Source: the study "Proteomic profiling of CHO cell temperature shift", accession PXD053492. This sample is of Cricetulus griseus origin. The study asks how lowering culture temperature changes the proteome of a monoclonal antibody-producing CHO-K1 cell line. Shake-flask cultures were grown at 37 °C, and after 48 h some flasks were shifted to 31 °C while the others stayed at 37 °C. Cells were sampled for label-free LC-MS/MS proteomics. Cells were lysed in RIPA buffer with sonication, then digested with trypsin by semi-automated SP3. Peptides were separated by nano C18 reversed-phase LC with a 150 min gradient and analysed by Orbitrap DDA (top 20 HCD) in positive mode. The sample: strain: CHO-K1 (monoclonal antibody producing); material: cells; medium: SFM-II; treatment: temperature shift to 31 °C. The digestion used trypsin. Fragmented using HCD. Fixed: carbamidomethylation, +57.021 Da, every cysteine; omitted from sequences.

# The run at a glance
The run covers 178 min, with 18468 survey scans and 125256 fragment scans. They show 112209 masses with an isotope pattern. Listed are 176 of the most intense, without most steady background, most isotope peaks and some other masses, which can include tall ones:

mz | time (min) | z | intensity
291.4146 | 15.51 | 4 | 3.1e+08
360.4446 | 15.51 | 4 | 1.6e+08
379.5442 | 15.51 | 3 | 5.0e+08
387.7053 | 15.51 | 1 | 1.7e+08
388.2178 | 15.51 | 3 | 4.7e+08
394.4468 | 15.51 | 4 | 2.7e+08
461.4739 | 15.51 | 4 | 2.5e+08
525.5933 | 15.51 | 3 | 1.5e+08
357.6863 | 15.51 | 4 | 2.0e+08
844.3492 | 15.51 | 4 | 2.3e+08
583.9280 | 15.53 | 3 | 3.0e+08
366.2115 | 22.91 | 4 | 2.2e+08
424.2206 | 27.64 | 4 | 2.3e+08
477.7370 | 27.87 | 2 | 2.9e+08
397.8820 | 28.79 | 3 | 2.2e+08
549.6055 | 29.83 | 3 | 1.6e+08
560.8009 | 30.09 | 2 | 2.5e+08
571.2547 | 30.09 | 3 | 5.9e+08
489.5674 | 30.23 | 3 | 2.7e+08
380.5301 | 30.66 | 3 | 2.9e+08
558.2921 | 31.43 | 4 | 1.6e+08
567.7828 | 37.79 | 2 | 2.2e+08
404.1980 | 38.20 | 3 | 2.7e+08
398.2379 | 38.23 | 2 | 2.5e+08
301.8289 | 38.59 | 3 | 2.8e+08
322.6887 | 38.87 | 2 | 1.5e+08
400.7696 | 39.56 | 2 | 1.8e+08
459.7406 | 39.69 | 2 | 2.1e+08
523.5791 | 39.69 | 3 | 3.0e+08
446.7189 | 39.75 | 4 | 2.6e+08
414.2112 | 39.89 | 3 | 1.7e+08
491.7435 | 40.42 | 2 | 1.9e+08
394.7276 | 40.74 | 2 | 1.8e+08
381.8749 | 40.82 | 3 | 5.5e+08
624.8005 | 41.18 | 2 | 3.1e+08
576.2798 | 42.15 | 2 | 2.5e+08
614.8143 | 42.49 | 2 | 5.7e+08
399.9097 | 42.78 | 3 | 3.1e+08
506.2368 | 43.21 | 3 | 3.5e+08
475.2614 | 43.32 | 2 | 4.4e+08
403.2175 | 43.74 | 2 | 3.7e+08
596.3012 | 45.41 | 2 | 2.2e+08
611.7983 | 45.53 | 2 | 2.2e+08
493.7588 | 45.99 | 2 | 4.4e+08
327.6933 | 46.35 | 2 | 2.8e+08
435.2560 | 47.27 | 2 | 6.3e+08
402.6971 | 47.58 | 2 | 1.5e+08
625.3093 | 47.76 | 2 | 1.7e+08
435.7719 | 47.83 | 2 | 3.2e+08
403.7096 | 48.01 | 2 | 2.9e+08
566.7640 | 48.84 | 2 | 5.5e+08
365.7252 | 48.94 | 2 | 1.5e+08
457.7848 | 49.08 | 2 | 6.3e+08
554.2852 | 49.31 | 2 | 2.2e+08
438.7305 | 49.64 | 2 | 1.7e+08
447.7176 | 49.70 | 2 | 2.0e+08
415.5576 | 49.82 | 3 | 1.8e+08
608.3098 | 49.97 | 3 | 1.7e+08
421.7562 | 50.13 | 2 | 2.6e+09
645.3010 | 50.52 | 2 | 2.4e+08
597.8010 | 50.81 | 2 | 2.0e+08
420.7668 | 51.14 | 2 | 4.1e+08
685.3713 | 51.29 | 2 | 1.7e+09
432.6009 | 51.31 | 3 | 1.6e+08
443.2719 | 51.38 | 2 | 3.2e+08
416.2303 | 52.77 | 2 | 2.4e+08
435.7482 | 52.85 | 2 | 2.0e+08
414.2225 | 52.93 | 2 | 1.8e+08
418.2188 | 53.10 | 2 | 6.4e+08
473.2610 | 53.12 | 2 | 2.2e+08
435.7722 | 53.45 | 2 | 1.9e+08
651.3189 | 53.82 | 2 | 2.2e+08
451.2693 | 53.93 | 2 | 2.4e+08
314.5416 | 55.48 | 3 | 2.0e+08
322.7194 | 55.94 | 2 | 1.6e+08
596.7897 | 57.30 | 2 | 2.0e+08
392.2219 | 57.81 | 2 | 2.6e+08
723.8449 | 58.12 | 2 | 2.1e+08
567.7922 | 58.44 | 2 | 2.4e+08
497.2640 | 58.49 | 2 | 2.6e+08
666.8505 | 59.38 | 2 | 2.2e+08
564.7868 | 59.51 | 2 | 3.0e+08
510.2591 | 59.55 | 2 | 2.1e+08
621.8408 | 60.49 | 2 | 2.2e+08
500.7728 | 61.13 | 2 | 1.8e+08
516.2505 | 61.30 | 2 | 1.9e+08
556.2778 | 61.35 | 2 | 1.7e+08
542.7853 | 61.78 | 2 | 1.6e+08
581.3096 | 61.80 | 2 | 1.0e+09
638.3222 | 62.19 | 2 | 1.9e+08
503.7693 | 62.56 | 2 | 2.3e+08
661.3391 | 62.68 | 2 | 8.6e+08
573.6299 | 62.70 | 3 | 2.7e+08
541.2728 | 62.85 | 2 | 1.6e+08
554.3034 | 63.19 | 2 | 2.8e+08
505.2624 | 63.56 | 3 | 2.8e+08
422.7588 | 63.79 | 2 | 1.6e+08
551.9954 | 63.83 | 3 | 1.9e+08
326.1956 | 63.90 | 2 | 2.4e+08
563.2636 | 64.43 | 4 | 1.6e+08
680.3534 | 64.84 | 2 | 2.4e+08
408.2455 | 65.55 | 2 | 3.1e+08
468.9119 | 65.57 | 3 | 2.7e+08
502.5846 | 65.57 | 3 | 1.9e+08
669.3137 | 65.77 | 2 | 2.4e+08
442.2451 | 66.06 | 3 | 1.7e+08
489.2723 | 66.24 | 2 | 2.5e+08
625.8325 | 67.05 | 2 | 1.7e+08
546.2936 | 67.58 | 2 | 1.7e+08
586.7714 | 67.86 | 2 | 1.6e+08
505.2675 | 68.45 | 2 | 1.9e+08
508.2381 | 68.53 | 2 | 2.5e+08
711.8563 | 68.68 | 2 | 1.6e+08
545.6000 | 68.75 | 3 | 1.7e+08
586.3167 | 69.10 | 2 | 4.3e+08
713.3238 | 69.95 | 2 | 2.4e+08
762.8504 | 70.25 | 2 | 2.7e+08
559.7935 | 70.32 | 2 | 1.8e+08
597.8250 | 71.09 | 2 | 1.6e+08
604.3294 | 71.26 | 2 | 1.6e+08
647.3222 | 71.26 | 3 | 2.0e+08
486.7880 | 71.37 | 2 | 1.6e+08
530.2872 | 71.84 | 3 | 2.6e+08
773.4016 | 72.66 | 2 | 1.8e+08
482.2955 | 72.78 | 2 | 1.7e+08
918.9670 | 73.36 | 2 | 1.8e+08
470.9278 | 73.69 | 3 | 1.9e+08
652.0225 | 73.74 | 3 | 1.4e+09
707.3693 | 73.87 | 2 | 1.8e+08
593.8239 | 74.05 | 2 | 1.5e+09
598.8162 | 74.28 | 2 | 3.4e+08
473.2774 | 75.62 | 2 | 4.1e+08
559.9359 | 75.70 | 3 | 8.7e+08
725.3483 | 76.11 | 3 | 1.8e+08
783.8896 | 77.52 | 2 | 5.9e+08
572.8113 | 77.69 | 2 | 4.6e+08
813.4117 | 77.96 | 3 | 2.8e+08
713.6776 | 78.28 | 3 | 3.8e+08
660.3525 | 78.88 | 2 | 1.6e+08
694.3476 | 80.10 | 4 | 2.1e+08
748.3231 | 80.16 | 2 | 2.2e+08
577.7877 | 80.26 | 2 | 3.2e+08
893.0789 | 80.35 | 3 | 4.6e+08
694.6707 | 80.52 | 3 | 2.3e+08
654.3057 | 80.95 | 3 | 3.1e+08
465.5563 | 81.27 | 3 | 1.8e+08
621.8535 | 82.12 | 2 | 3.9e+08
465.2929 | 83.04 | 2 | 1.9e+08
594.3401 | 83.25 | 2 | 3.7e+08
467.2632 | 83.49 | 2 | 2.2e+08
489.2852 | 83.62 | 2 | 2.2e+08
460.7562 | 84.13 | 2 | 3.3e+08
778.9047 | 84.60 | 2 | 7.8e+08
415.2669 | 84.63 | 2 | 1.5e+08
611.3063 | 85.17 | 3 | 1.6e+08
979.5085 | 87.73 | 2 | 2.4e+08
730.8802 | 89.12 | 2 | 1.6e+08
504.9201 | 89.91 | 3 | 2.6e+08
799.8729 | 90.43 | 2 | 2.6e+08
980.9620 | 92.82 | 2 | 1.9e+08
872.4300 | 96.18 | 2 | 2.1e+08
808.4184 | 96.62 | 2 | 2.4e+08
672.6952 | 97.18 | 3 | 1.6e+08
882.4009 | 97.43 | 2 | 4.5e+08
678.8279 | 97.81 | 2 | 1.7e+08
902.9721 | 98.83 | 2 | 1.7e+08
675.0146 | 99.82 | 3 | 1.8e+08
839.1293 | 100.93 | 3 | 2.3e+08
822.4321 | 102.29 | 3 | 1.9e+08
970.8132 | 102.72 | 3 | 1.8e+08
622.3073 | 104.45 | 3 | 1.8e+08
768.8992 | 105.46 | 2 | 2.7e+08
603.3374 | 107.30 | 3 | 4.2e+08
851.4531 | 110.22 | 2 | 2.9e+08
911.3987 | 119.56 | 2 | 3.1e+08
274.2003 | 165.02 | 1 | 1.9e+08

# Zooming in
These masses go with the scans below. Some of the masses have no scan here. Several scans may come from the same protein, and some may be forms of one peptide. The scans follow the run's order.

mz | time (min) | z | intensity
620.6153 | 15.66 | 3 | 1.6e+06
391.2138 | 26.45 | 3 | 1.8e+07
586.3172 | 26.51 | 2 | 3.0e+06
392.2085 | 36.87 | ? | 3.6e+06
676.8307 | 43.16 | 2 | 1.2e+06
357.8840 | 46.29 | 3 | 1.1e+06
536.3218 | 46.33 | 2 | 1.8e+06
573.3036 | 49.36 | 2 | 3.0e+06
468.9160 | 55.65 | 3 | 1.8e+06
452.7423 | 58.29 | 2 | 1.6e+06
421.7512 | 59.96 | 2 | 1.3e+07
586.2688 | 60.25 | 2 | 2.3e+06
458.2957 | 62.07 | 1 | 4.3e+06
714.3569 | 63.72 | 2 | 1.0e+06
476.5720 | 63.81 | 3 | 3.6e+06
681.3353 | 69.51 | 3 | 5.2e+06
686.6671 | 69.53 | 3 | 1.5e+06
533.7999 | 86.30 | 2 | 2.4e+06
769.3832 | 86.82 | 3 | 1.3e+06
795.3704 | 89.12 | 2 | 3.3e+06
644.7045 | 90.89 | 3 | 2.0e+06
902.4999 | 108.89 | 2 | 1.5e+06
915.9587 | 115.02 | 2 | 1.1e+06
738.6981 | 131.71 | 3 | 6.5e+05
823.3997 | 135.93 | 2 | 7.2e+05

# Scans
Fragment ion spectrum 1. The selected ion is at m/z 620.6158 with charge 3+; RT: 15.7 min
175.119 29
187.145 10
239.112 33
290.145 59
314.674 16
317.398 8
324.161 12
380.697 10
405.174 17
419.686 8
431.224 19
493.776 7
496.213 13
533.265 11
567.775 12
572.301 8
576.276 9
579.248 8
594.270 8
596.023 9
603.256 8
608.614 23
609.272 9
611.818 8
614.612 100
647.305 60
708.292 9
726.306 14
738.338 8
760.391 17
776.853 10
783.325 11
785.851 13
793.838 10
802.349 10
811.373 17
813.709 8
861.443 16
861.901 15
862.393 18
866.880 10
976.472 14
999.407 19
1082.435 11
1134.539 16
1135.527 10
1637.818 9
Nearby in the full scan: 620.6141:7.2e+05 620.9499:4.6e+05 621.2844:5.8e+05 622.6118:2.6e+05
Best hit: HTQETEGTDTLNKDDR (very high, 99%)
Source protein: Translation initiation factor IF-3, mitochondrial (Mtif3, A0A9J7FZ76)
Assignments:
614.61 precursor-H2O³⁺
647.31 y5
290.15 y2
239.11 b2
175.12 y1
999.41 b9
431.22 y7²⁺
405.17 y3
760.39 y6
811.37 y14²⁺
861.44 y7
1134.54 y10
861.90 y15²⁺
976.47 y8
726.31 b6
785.85 b14²⁺
496.21 b4
324.16 y5²⁺
567.78 y10²⁺
1082.44 b10-H2O
533.27 y4
783.33 b7
802.35 y14-H2O²⁺
380.70 y6²⁺
776.85 b14-H2O²⁺
708.29 b6-H2O
579.25 b5-H2O
738.34 y13-H2O²⁺

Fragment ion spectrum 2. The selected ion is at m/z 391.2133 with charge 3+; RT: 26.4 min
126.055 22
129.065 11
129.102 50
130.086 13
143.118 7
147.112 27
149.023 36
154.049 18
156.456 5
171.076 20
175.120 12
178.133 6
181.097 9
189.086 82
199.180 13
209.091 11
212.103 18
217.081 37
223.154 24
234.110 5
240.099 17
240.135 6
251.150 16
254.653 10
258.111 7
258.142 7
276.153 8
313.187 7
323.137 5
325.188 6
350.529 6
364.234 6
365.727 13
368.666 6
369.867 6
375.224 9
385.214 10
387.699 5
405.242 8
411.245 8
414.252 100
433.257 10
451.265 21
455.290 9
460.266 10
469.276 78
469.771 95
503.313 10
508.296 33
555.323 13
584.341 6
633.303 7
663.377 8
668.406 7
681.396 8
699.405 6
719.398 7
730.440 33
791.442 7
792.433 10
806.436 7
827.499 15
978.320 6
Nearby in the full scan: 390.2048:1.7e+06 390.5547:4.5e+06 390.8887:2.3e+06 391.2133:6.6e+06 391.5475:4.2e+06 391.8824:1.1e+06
Best hit: SEQPGGLKVEK (very high, 99%)
Source protein: Cathepsin D (Ctsd, G3I4W7)
Assignments:
414.25 y8²⁺
469.77 y9-NH3²⁺
189.09 a2
469.28 y9-H2O²⁺
129.10 y1-H2O
217.08 b2
730.44 y7
147.11 y1
212.10 int PGG
827.50 y8
130.09 y1-NH3
365.73 y7²⁺
503.31 y4
385.21 precursor-H2O³⁺
375.22 y3
405.24 y8-H2O²⁺
276.15 y2
258.14 y2-H2O
325.19 int PGGL

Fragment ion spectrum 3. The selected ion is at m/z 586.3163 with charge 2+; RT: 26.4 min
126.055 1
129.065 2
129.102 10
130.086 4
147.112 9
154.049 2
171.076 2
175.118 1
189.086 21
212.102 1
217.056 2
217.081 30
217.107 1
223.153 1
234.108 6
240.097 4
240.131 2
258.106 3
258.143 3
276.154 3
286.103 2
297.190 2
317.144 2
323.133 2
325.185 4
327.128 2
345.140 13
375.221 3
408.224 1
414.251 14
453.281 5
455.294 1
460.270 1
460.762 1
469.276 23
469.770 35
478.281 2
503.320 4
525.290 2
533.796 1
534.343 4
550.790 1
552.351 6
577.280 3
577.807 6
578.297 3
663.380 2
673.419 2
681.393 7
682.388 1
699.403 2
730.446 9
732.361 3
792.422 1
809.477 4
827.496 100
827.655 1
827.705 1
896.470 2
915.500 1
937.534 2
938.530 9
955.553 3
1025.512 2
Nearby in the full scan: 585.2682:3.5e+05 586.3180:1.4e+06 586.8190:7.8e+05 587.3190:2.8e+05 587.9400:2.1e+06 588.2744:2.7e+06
Same neutral mass as scan 2, in a different charge state and at about the same time. Recurring here: scan 2's b2, y1, y2, y3, y4, y7, y8 and y8²⁺.
Best hit: SEQPGGLKVEK (very high, 99%)
Source protein: Cathepsin D (Ctsd, G3I4W7)
Assignments:
827.50 y8
469.77 y9-NH3²⁺
217.08 b2
469.28 y9-H2O²⁺
189.09 a2
414.25 y8²⁺
345.14 b3
129.10 y1-H2O
730.45 y7
938.53 y9-NH3
147.11 y1
577.81 precursor-NH3²⁺
552.35 int PGGLKV
453.28 int PGGLK
503.32 y4
809.48 y8-H2O
325.19 int PGGL
240.10 int EQ-H2O
130.09 y1-NH3
276.15 y2
258.11 int EQ
258.14 y2-H2O
955.55 y9
375.22 y3
327.13 b3-H2O
478.28 y9²⁺
1025.51 b10
317.14 a3
896.47 b9
673.42 y6
937.53 y9-H2O
212.10 int PGG
533.80 y10-H2O²⁺

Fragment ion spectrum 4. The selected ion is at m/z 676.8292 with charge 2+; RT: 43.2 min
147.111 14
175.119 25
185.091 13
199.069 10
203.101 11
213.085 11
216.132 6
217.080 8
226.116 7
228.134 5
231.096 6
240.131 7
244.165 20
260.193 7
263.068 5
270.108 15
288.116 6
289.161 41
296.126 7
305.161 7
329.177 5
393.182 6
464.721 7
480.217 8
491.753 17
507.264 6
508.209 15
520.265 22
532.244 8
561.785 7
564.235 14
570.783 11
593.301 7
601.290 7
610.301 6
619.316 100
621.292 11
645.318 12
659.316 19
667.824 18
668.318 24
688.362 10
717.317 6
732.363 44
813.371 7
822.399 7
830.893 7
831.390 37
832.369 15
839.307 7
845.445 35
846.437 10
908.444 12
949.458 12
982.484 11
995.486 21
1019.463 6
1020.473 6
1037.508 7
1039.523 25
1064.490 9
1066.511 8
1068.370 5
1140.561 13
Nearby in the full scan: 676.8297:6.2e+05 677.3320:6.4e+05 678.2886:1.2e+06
Best hit: DPTGHLSLQDNR (very high, 99%)
Source protein: alpha-mannosidase (I79_003606, G3H0F1)
Assignments:
619.32 y11²⁺
732.36 y6
289.16 y2
845.45 y7
1039.52 y9
175.12 y1
668.32 precursor-NH3²⁺
520.27 y9²⁺
667.82 precursor-H2O²⁺
491.75 y8²⁺
508.21 b5
1140.56 y10
185.09 a2
949.46 b9
645.32 y5
982.48 y8
570.78 y10²⁺
213.09 b2
621.29 b6
1064.49 b10
532.24 y4
480.22 a5
296.13 b3-H2O
593.30 a6
561.79 y10-H2O²⁺
393.18 int PTGH
610.30 y11-H2O²⁺
329.18 int SLQ

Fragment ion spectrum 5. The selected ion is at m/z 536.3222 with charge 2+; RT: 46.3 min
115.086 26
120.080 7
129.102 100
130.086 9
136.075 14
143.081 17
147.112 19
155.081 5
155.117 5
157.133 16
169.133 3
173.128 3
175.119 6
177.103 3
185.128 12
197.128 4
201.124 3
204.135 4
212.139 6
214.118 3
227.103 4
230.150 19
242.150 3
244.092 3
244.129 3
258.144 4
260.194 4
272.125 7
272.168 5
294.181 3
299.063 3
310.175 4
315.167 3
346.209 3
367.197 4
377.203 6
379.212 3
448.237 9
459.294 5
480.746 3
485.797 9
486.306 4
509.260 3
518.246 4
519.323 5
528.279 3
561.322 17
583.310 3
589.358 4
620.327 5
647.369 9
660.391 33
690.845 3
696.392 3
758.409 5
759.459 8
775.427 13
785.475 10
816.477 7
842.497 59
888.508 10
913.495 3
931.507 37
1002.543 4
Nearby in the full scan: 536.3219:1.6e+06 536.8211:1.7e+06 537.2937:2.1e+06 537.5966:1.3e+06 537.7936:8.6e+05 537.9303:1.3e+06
Best hit: TKGPVSELLK (very high, 99%)
Source protein: Cathepsin D (Ctsd, G3I4W7)
Assignments:
129.10 y1-H2O
842.50 y8
230.15 b2
147.11 y1
785.48 y7
485.80 y9²⁺
130.09 y1-NH3
212.14 b2-H2O
367.20 b4-NH3
589.36 y5
260.19 y2
242.15 b5²⁺

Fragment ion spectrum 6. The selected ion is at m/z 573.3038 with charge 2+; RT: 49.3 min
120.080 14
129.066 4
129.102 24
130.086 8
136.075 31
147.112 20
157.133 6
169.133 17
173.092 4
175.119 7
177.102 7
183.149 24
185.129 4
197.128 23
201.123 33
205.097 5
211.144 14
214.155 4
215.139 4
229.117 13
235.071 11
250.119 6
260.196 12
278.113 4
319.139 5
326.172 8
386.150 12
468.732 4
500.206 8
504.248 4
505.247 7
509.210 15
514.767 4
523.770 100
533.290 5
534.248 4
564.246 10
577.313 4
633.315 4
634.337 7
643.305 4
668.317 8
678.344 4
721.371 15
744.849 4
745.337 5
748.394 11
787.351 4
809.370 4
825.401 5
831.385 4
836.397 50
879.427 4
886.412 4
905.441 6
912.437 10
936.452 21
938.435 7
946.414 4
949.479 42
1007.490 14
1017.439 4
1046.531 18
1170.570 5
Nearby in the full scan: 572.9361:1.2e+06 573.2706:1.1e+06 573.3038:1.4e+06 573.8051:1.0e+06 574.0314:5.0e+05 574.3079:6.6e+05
Best hit: VPLDSTGSELK (very high, 99%)
Source protein: Ubiquitin domain-containing protein UBFD1 (Ubfd1, A0A9J7JJ80)
Assignments:
523.77 y10²⁺
836.40 y8
949.48 y9
129.10 y1-H2O
183.15 int PL-CO
197.13 b2
147.11 y1
1046.53 y10
169.13 a2
721.37 y7
211.14 int PL
260.20 y2
326.17 int PLD
130.09 y1-NH3
634.34 y6
533.29 y5
514.77 y10-H2O²⁺
886.41 b9
Another precursor seems to contribute: VEGFNYAGMGNSTNKK, 3+, precursor 572.94. Ions: b2 229.12, y7 748.39, y8 879.43, y9 936.45, y10 1007.49

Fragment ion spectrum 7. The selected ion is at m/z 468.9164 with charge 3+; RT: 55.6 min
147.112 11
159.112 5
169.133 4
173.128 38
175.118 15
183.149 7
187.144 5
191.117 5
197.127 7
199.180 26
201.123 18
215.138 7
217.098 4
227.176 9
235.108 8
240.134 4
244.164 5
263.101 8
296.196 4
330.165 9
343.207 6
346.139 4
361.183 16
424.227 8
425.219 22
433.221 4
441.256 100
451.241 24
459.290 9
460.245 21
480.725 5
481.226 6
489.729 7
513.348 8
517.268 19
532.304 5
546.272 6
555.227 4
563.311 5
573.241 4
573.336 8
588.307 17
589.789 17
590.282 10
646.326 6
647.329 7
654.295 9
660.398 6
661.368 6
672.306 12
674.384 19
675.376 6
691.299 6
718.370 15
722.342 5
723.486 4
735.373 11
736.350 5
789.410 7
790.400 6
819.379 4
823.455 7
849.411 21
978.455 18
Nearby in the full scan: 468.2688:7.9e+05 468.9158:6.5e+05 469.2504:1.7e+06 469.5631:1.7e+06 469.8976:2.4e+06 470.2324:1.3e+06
Best hit: ILSLEMADQKEK (very high, 99%)
Source protein: Small ribosomal subunit protein uS15m (Mrps15, A0A9J7GMX5)
Assignments:
199.18 a2
849.41 y7
978.46 y8
589.79 y10²⁺
718.37 y6
147.11 y1
227.18 b2
330.17 int SLE
647.33 y5
489.73 y8²⁺
546.27 y9²⁺
646.33 y11²⁺
481.23 y8-H2O²⁺ isotope
480.73 y8-H2O²⁺
532.30 y4
296.20 b3-H2O

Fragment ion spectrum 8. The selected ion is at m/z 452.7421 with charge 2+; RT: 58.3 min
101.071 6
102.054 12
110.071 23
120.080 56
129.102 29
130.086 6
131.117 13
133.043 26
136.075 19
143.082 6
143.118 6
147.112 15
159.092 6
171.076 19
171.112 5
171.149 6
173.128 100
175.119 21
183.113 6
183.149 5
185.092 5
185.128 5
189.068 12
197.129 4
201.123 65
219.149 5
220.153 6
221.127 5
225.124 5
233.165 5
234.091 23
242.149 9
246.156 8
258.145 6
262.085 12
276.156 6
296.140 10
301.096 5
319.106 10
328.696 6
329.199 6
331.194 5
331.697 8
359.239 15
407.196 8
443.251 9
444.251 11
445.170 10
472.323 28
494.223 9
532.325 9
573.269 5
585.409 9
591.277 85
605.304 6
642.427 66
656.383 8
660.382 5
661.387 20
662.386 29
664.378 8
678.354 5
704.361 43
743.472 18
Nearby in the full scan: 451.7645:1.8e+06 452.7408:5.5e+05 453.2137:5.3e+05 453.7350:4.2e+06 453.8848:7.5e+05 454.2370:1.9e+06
Best hit: SIIPSMEK (very high, 99%)
Source protein: Small ribosomal subunit protein uS15m (Mrps15, A0A9J7GMX5)
Assignments:
173.13 a2
591.28 y5
201.12 b2
704.36 y6
129.10 y1-H2O
147.11 y1
102.05 immonium E
445.17 int PSME
296.14 y5²⁺
494.22 y4
407.20 y3
276.16 y2
258.15 y2-H2O
130.09 y1-NH3
183.11 b2-H2O
573.27 y5-H2O

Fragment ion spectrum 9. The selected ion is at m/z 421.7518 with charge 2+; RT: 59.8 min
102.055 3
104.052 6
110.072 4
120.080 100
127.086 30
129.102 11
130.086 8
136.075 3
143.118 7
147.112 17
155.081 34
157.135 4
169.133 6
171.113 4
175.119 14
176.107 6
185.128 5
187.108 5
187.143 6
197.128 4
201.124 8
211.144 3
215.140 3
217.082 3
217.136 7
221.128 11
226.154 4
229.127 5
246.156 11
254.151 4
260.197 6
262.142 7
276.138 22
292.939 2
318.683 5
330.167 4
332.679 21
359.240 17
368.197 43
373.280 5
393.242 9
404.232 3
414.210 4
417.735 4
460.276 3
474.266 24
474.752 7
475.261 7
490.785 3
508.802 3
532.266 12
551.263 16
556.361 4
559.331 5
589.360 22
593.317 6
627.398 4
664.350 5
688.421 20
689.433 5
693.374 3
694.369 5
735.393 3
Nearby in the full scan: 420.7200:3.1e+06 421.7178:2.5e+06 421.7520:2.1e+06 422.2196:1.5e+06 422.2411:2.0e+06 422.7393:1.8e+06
Relative to scan 5, the neutral mass is about 229.14 Da lighter. The peaks in common include that scan's y1, y2 and y5.
Best hit: GPVSELLK (very high, 99%)
Source protein: Cathepsin D (Ctsd, G3I4W7)
Assignments:
155.08 b2
127.09 a2
589.36 y5
688.42 y6
147.11 y1
129.10 y1-H2O
393.24 y7²⁺
130.09 y1-NH3
260.20 y2
373.28 y3
330.17 int SEL
226.15 a3
254.15 b3
102.06 immonium E
Another precursor seems to contribute: RGEAHLAVNDFDLAR, 4+, precursor 421.72. Ions: y1 175.12, y2 246.16, y3 359.24, b4 414.21, y4 474.27, b6 664.35, b7 735.39

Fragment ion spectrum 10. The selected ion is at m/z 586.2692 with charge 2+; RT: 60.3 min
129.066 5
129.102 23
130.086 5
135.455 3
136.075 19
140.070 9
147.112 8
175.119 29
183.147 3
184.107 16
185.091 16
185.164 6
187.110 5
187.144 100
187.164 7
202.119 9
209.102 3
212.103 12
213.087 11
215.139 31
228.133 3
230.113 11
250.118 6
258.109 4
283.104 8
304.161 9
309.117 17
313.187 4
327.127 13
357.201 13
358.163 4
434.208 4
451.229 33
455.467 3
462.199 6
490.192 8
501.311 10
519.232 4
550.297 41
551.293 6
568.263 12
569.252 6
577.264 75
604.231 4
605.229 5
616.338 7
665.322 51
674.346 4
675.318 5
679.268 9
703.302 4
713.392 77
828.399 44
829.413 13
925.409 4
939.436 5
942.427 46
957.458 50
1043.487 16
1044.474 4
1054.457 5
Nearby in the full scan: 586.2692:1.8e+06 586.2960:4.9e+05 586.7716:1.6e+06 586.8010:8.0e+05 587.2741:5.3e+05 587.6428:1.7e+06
Best hit: QTNYDVFER (very high, 99%)
Source protein: Small ribosomal subunit protein uS15m (Mrps15, A0A9J7GMX5)
Assignments:
577.26 precursor-H2O²⁺
665.32 y5
942.43 y7
550.30 y4
451.23 y3
175.12 y1
136.08 immonium Y
327.13 b3-NH3
212.10 b2-H2O
230.11 b2
213.09 b2-NH3
304.16 y2
202.12 a2
490.19 b4-NH3
925.41 y7-NH3
604.23 b5-H2O
703.30 b6-H2O
Another precursor seems to contribute: TLEDPDLNVR, 2+, precursor 586.30. Ions: b2 215.14, y4 501.31, y5 616.34, y6 713.39, y8 957.46

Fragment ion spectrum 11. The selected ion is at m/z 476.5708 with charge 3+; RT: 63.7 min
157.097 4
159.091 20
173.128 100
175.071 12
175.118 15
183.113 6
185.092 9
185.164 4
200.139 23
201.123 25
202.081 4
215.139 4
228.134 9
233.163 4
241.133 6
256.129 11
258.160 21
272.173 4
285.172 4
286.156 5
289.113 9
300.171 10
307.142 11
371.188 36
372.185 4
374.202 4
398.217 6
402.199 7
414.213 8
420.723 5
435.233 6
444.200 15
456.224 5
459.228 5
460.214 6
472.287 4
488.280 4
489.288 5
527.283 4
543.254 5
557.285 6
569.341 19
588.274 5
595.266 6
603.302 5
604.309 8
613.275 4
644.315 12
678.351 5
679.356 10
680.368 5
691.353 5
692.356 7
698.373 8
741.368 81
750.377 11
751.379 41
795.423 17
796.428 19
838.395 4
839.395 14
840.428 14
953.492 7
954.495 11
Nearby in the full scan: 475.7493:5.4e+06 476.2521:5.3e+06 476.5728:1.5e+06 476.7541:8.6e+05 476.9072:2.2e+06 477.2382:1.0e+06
Best hit: SSNLWVPSIHCK (very high, 99%)
Source protein: Cathepsin D (Ctsd, G3I4W7)
Assignments:
741.37 y6
371.19 y6²⁺
159.09 immonium W
444.20 y3
840.43 y7
644.32 y5
175.07 b2
307.14 y2
289.11 b3
414.21 int NLW
402.20 b4
435.23 int PSIH
557.29 y4
595.27 int PSIHC
420.72 y7²⁺
588.27 b5
374.20 a4

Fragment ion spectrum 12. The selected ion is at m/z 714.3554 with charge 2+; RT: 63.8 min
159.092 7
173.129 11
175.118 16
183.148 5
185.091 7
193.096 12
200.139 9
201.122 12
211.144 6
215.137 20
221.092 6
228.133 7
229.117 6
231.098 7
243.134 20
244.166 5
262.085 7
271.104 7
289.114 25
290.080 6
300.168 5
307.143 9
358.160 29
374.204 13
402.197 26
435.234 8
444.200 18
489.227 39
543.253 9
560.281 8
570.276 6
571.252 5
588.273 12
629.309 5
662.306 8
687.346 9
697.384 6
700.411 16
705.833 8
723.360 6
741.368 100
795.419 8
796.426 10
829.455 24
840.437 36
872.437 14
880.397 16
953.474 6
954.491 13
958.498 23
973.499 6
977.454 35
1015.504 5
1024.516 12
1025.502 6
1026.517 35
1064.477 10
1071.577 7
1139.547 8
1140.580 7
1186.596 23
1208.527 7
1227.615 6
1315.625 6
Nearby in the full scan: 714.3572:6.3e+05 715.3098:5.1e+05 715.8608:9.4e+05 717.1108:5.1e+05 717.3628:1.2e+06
Same neutral mass as scan 11, at another charge and at about the same time. The peaks in common include scan 11's b3, b4, b5, y2, y3, y6 and y7.
Best hit: SSNLWVPSIHCK (very high, 99%)
Source protein: Cathepsin D (Ctsd, G3I4W7)
Assignments:
741.37 y6
840.44 y7
1026.52 y8
402.20 b4
289.11 b3
444.20 y3
374.20 a4
588.27 b5
687.35 b6
307.14 y2
435.23 int PSIH
560.28 a5
159.09 immonium W
271.10 b3-H2O
723.36 y6-H2O
571.25 b5-NH3

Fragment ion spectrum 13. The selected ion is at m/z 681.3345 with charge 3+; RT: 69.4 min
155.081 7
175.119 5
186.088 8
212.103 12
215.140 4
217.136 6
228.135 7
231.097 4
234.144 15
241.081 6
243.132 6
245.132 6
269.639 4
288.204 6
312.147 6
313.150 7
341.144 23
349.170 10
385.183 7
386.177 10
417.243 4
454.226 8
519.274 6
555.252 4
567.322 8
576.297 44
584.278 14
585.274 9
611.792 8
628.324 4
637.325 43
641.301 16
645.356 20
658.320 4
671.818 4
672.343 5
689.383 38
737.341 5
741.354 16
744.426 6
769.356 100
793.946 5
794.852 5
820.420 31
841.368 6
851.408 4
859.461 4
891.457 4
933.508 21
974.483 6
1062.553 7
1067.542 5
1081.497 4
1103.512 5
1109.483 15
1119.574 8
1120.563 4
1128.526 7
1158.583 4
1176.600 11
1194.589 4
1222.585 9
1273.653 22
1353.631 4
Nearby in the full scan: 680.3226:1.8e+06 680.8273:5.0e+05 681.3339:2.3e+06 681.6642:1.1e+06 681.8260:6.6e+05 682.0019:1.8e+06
Best hit: NRDPTGQPGGELMLGGIDSK (very high, 99%)
Source protein: Cathepsin D (Ctsd, G3I4W7)
Assignments:
769.36 b7
576.30 y6
637.33 y13²⁺
689.38 y7
820.42 y8
341.14 int PGGE
1273.65 y13
933.51 y9
641.30 b6
1109.48 b11
234.14 y2
584.28 b5
212.10 int PGG
1176.60 y12
349.17 y3
386.18 b3
585.27 int PGGELM
1222.59 b12
1119.57 y11
186.09 int GQ
611.79 b12²⁺
454.23 int PGGEL
228.14 int LGG
1062.55 y10
155.08 int PG
385.18 b7²⁺
312.15 b6-H2O²⁺
243.13 int EL
245.13 int LM
519.27 y5
217.14 int LM-CO
672.34 y7-NH3
628.32 y13-H2O²⁺
215.14 int EL-CO
555.25 b11²⁺
1158.58 y12-H2O
1081.50 a11
1353.63 b13
1194.59 a12

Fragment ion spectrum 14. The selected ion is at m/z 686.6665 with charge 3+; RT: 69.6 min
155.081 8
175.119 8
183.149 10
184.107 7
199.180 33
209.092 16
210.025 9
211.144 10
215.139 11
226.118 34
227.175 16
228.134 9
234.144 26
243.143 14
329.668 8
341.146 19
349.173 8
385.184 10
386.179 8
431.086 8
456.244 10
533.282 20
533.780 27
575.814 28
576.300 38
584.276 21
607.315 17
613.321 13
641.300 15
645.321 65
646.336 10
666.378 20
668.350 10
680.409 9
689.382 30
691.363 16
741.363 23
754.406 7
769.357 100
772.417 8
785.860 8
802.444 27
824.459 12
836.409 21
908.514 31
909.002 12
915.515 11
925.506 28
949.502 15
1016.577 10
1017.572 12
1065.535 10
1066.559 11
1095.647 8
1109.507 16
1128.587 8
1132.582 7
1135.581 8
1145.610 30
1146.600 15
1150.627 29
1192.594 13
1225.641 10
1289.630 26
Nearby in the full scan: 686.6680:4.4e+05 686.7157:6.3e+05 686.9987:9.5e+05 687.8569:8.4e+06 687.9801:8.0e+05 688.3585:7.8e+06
Relative to scan 13, the neutral mass is about 16.00 Da heavier. Recurring here: that scan's b6, b7, b7²⁺, b11, y2, y3, y6 and y7. Shifted by that mass: that scan's y8 to 836.41, y9 to 949.50, y11 to 1135.58, y12 to 1192.59, y13 to 1289.63.
Best hit: NRDPTGQPGGELM(ox)LGGIDSK (very high, 99%)
Source protein: Cathepsin D (Ctsd, G3I4W7)
Assignments:
769.36 b7
645.32 y13²⁺
576.30 y6
689.38 y7
1289.63 y13
234.14 y2
741.36 a7
584.28 b5
836.41 y8
341.15 int PGGE
1109.51 b11
949.50 y9
641.30 b6
613.32 y13-CH4SO²⁺
1192.59 y12
385.18 b7²⁺
1225.64 y13-CH4SO
228.13 int LGG
772.42 y8-CH4SO
1128.59 y12-CH4SO
1135.58 y11
349.17 y3
386.18 b3

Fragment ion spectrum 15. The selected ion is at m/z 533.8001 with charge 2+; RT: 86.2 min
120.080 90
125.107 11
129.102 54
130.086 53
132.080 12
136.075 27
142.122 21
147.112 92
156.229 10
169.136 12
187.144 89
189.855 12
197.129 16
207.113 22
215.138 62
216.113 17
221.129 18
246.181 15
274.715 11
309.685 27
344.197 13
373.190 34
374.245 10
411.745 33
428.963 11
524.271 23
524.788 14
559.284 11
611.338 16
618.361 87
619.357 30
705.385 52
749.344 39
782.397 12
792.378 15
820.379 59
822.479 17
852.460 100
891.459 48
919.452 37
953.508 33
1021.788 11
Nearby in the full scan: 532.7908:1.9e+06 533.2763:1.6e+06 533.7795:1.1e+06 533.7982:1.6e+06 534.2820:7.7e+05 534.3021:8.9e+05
Best hit: LTFSPFQVK (very high, 99%)
Source protein: alpha-mannosidase (I79_003606, G3H0F1)
Assignments:
852.46 y7
147.11 y1
120.08 immonium F
187.14 a2
618.36 y5
215.14 b2
129.10 y1-H2O
130.09 y1-NH3
705.39 y6
373.19 int PFQ
953.51 y8
309.69 y5²⁺
197.13 b2-H2O
246.18 y2
524.79 precursor-H2O²⁺
344.20 b3-H2O
374.25 y3

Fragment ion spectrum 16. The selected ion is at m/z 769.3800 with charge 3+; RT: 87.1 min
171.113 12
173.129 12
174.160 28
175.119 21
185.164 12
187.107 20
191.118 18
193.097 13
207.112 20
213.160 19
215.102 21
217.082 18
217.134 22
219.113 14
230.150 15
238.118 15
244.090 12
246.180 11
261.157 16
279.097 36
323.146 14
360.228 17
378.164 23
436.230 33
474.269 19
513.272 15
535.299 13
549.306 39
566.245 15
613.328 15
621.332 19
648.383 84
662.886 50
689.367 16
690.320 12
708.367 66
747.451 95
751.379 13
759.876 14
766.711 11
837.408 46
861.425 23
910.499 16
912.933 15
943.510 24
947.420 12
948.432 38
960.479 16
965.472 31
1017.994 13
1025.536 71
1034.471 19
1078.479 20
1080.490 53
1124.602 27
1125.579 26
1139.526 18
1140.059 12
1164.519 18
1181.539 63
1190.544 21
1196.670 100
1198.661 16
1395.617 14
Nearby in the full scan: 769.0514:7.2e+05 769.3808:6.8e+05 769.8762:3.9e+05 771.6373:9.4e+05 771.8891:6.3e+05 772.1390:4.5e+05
Best hit: GAHGIIVVYDVTDQESFNNVK as its M+1 isotope (high, 90%)
Source protein: small monomeric GTPase (Rab1a, A0A3L7IMK5)
Assignments:
747.45 b8
648.38 b7
1025.54 b10
708.37 y6
1181.54 y10
1080.49 y9
837.41 y7
549.31 b6
948.43 y8-NH3
279.10 int YD
436.23 b5
965.47 y8
1124.60 b11
378.16 int VYD
215.10 int DV
187.11 int DV-CO
213.16 int IV
621.33 y5
474.27 y4
1164.52 y10-NH3
217.08 int TD
360.23 y3
910.50 b9
513.27 b10²⁺
613.33 b12²⁺
1395.62 y12
323.15 b4
244.09 int DQ
185.16 int IV-CO
171.11 int GI
246.18 y2

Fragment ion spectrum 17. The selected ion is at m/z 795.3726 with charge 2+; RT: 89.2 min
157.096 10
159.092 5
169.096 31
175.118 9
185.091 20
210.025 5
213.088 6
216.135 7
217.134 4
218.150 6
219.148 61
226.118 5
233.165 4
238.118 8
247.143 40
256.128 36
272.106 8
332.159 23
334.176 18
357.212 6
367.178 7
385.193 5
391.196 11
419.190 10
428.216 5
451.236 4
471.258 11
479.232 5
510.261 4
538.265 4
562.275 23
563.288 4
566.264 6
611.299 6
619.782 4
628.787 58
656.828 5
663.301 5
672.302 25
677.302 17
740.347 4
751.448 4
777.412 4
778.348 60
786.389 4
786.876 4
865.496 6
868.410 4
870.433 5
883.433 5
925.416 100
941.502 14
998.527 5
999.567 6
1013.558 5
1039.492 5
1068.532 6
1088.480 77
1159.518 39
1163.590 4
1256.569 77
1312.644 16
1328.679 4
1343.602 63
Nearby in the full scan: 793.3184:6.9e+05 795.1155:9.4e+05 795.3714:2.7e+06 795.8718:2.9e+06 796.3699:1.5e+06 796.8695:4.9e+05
Best hit: FVSPAYFTDCNLR (very high, 99%)
Source protein: alpha-mannosidase (I79_003606, G3H0F1)
Assignments:
925.42 y7
1088.48 y8
1256.57 y10
1343.60 y11
219.15 a2
778.35 y6
628.79 y10²⁺
247.14 b2
1159.52 y9
256.13 int SPA
169.10 int PA
672.30 y11²⁺
562.28 y4
332.16 int PAY
185.09 int SP
334.18 b3
677.30 y5
419.19 int SPAY
157.10 int SP-CO
175.12 y1
238.12 int SPA-H2O
663.30 y11-H2O²⁺
619.78 y10-H2O²⁺

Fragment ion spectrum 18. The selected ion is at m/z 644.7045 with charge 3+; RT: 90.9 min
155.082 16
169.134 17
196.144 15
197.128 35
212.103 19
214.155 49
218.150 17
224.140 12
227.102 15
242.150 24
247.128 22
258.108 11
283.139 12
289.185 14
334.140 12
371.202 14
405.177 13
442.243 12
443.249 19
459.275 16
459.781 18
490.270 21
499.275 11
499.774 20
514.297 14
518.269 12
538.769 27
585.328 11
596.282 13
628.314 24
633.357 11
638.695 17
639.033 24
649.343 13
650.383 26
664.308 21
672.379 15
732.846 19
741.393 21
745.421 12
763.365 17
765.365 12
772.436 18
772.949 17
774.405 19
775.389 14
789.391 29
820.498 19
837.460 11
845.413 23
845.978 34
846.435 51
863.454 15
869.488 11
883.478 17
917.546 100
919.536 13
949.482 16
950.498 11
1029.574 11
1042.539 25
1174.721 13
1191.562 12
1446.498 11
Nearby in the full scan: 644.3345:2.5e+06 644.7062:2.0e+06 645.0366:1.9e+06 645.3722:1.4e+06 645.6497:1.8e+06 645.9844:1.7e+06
Best hit: QIFGEAIKQPGITFIAAK (high, 90%)
Source protein: Cathepsin D (Ctsd, G3I4W7)
Assignments:
917.55 y9
214.16 a2
845.98 y16²⁺
650.38 y6
639.03 precursor-NH3³⁺
242.15 b2
628.31 b6-H2O
741.39 b7-H2O
499.77 b9-NH3²⁺
820.50 y8
772.44 y15²⁺
459.78 y9²⁺ isotope
218.15 y2
638.70 precursor-H2O³⁺
459.28 y9²⁺
155.08 int PG
371.20 b3-H2O
289.19 y3
514.30 y10-H2O²⁺
405.18 int FGEA
224.14 b2-H2O
334.14 int FGE
283.14 int QPG
633.36 y6-NH3
499.28 b9-H2O²⁺
258.11 int GEA
869.49 b8-H2O
837.46 y16-NH3²⁺
585.33 b11²⁺

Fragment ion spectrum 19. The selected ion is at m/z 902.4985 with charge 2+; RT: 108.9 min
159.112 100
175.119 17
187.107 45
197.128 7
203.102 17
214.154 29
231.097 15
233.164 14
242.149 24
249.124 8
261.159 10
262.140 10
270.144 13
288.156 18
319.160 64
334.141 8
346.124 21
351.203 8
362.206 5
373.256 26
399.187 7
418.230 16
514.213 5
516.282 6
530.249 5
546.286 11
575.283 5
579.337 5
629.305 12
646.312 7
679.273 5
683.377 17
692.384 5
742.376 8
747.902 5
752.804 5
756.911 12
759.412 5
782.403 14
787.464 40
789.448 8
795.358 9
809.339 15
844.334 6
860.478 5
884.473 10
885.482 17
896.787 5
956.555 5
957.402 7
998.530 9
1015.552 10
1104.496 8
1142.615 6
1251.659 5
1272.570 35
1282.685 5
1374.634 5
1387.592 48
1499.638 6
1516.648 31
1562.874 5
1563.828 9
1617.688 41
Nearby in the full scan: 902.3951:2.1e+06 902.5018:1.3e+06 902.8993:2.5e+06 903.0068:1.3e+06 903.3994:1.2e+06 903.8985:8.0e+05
Best hit: QIFGEAIKQPGITFIAA (low, 55%)
Source protein: Cathepsin D (Ctsd, G3I4W7), if the peptide is right
Assignments:
214.15 a2
242.15 b2
683.38 b13-H2O²⁺
756.91 b14-H2O²⁺
1015.55 b9
998.53 b9-NH3
789.45 y8
742.38 b7-NH3
646.31 b6
692.38 b13²⁺
759.41 b7
1562.87 y15
575.28 b5

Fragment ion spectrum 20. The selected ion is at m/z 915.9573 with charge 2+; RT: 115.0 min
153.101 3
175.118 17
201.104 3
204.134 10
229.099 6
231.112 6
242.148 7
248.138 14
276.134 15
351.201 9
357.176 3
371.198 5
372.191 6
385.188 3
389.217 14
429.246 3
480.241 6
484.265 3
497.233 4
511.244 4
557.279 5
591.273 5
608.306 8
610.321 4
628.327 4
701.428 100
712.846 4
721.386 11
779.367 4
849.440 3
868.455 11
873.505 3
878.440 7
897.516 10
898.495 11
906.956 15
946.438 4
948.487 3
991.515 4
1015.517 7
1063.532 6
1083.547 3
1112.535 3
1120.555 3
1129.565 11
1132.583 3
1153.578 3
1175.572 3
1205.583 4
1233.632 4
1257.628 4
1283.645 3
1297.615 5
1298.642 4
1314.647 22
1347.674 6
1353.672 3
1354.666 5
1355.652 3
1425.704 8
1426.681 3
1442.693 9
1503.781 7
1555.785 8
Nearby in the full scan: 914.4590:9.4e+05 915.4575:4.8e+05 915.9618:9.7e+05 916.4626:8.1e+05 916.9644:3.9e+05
Best hit: QFLQGQNFFLQEFGK (very high, 99%)
Source protein: alpha-mannosidase (I79_003606, G3H0F1)
Assignments:
1314.65 y11
906.96 precursor-H2O²⁺
276.13 b2
389.22 b3
248.14 a2
868.46 y7
721.39 y6
1129.57 y9
204.13 y2
351.20 y3
1442.69 y12
1555.79 y13
608.31 y5
1015.52 y8
242.15 int LQ
480.24 y4
372.19 b3-NH3
591.27 y5-NH3
1297.62 y11-NH3
946.44 b8-NH3
712.85 y12-H2O²⁺
1257.63 y10
1112.54 y9-NH3

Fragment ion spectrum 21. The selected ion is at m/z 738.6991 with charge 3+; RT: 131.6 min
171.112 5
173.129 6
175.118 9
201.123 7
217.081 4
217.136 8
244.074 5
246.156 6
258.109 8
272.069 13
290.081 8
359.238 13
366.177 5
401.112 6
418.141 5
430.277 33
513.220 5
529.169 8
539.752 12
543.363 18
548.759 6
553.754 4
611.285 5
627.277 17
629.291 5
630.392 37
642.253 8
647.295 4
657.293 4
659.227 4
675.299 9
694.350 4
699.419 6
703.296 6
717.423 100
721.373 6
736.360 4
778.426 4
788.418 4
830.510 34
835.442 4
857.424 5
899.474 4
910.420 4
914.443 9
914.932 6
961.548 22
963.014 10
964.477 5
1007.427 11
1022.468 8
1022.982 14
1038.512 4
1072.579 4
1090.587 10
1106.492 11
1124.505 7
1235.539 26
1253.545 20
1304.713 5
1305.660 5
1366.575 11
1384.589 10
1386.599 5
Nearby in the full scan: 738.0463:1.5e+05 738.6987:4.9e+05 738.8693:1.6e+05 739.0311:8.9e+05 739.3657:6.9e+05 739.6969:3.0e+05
Best hit: ECEQILHDVEMLSSLALAR (very high, 99%)
Source protein: alpha-mannosidase (I79_003606, G3H0F1)
Assignments:
717.42 y7
630.39 y6
830.51 y8
430.28 y4
1235.54 b10-H2O
961.55 y9
1253.55 b10
543.36 y5
627.28 b10²⁺
359.24 y3
272.07 b2-H2O
1007.43 b8-H2O
1106.49 b9-H2O
1366.58 b11-H2O
1384.59 b11
1090.59 y10
963.01 y17²⁺
175.12 y1
290.08 b2
529.17 b4-H2O
642.25 b5-H2O
258.11 int EQ
201.12 int LS
1124.51 b9
721.37 y13²⁺
401.11 b3-H2O
246.16 y2
173.13 int LS-CO
699.42 y7-H2O
366.18 int LHD
418.14 int CEQ
513.22 b8²⁺
910.42 b7
1072.58 y10-H2O
553.75 b9-H2O²⁺

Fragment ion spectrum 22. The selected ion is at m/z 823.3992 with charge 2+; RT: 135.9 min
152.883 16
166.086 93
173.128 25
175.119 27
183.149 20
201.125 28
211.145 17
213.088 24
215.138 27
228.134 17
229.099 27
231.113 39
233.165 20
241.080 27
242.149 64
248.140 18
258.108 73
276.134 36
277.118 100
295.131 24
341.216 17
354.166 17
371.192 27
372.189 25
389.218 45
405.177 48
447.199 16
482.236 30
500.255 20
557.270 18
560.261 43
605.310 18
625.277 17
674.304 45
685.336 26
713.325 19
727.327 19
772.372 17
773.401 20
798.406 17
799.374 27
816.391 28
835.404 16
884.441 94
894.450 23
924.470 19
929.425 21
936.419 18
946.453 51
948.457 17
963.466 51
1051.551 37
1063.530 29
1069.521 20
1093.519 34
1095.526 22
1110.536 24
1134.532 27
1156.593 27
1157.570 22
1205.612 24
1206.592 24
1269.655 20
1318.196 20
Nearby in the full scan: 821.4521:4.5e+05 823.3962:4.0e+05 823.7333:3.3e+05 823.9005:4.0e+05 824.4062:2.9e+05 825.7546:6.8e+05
Compared with scan 20, the neutral mass is about 185.12 Da lighter. Recurring here: that scan's b2 and b3. Moved by the same mass: that scan's y3 to 166.09 (y1 here), y4 to 295.13 (y2 here).
Best hit: QFLQGQNFFLQEF (very high, 99%)
Source protein: alpha-mannosidase (I79_003606, G3H0F1)
Assignments:
277.12 y2-H2O
166.09 y1
963.47 b8
405.18 y3-H2O
389.22 b3
276.13 b2
1093.52 b9-NH3
799.37 b7-NH3
371.19 int LQE
685.34 b6-NH3
372.19 b3-NH3
295.13 y2
1206.59 b10-NH3
1110.54 b9
1205.61 b10-H2O
500.26 b4-NH3
248.14 a2
557.27 b5-NH3
447.20 int GQNF

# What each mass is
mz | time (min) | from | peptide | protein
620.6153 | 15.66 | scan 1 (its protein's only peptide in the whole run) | HTQETEGTDTLNKDDR | Mtif3 (rests on one peptide)
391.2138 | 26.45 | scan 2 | SEQPGGLKVEK | Ctsd
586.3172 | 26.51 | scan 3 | SEQPGGLKVEK | Ctsd
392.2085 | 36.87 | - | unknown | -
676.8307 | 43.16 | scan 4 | DPTGHLSLQDNR | alpha-mannosidase (G3H0F1)
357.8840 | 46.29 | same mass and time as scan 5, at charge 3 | TKGPVSELLK | Ctsd
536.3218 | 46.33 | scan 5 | TKGPVSELLK | Ctsd
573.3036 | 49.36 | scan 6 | VPLDSTGSELK | Ubfd1
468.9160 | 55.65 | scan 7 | ILSLEMADQKEK | Mrps15
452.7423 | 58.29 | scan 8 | SIIPSMEK | Mrps15
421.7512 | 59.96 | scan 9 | GPVSELLK | Ctsd
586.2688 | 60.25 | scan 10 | QTNYDVFER | Mrps15
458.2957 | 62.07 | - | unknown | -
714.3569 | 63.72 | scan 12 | SSNLWVPSIHCK | Ctsd
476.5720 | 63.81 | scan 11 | SSNLWVPSIHCK | Ctsd
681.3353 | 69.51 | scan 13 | NRDPTGQPGGELMLGGIDSK | Ctsd
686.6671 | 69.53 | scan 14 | NRDPTGQPGGELM(ox)LGGIDSK | Ctsd
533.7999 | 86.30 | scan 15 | LTFSPFQVK | alpha-mannosidase (G3H0F1)
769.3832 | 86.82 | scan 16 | GAHGIIVVYDVTDQESFNNVK as its M+1 isotope | Rab1a
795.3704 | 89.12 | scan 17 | FVSPAYFTDCNLR | alpha-mannosidase (G3H0F1)
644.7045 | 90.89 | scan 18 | QIFGEAIKQPGITFIAAK | Ctsd
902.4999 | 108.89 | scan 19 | QIFGEAIKQPGITFIAA (uncertain) | Ctsd, if the peptide is right
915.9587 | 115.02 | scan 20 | QFLQGQNFFLQEFGK | alpha-mannosidase (G3H0F1)
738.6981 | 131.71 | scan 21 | ECEQILHDVEMLSSLALAR | alpha-mannosidase (G3H0F1)
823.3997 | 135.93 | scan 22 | QFLQGQNFFLQEF | alpha-mannosidase (G3H0F1)

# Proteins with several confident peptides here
- Scans 2, 3, 5, 9, 11, 12, 13, 14 and 18: 6 peptides of Cathepsin D (Ctsd, G3I4W7). These scans cover residues 63-72, 100-111, 162-190 and 230-249 of its 408 residues. Scan 19 may belong here too.
- Scans 4, 15, 17, 20, 21 and 22: 6 peptides of alpha-mannosidase (I79_003606, G3H0F1). These scans cover residues 47-59, 375-389, 561-579, 1060-1071 and 1074-1082 of its 1093 residues.
- Scans 7, 8 and 10: 3 peptides of Small ribosomal subunit protein uS15m (Mrps15, A0A9J7GMX5). These scans cover residues 102-109, 117-128 and 197-205 of its 282 residues.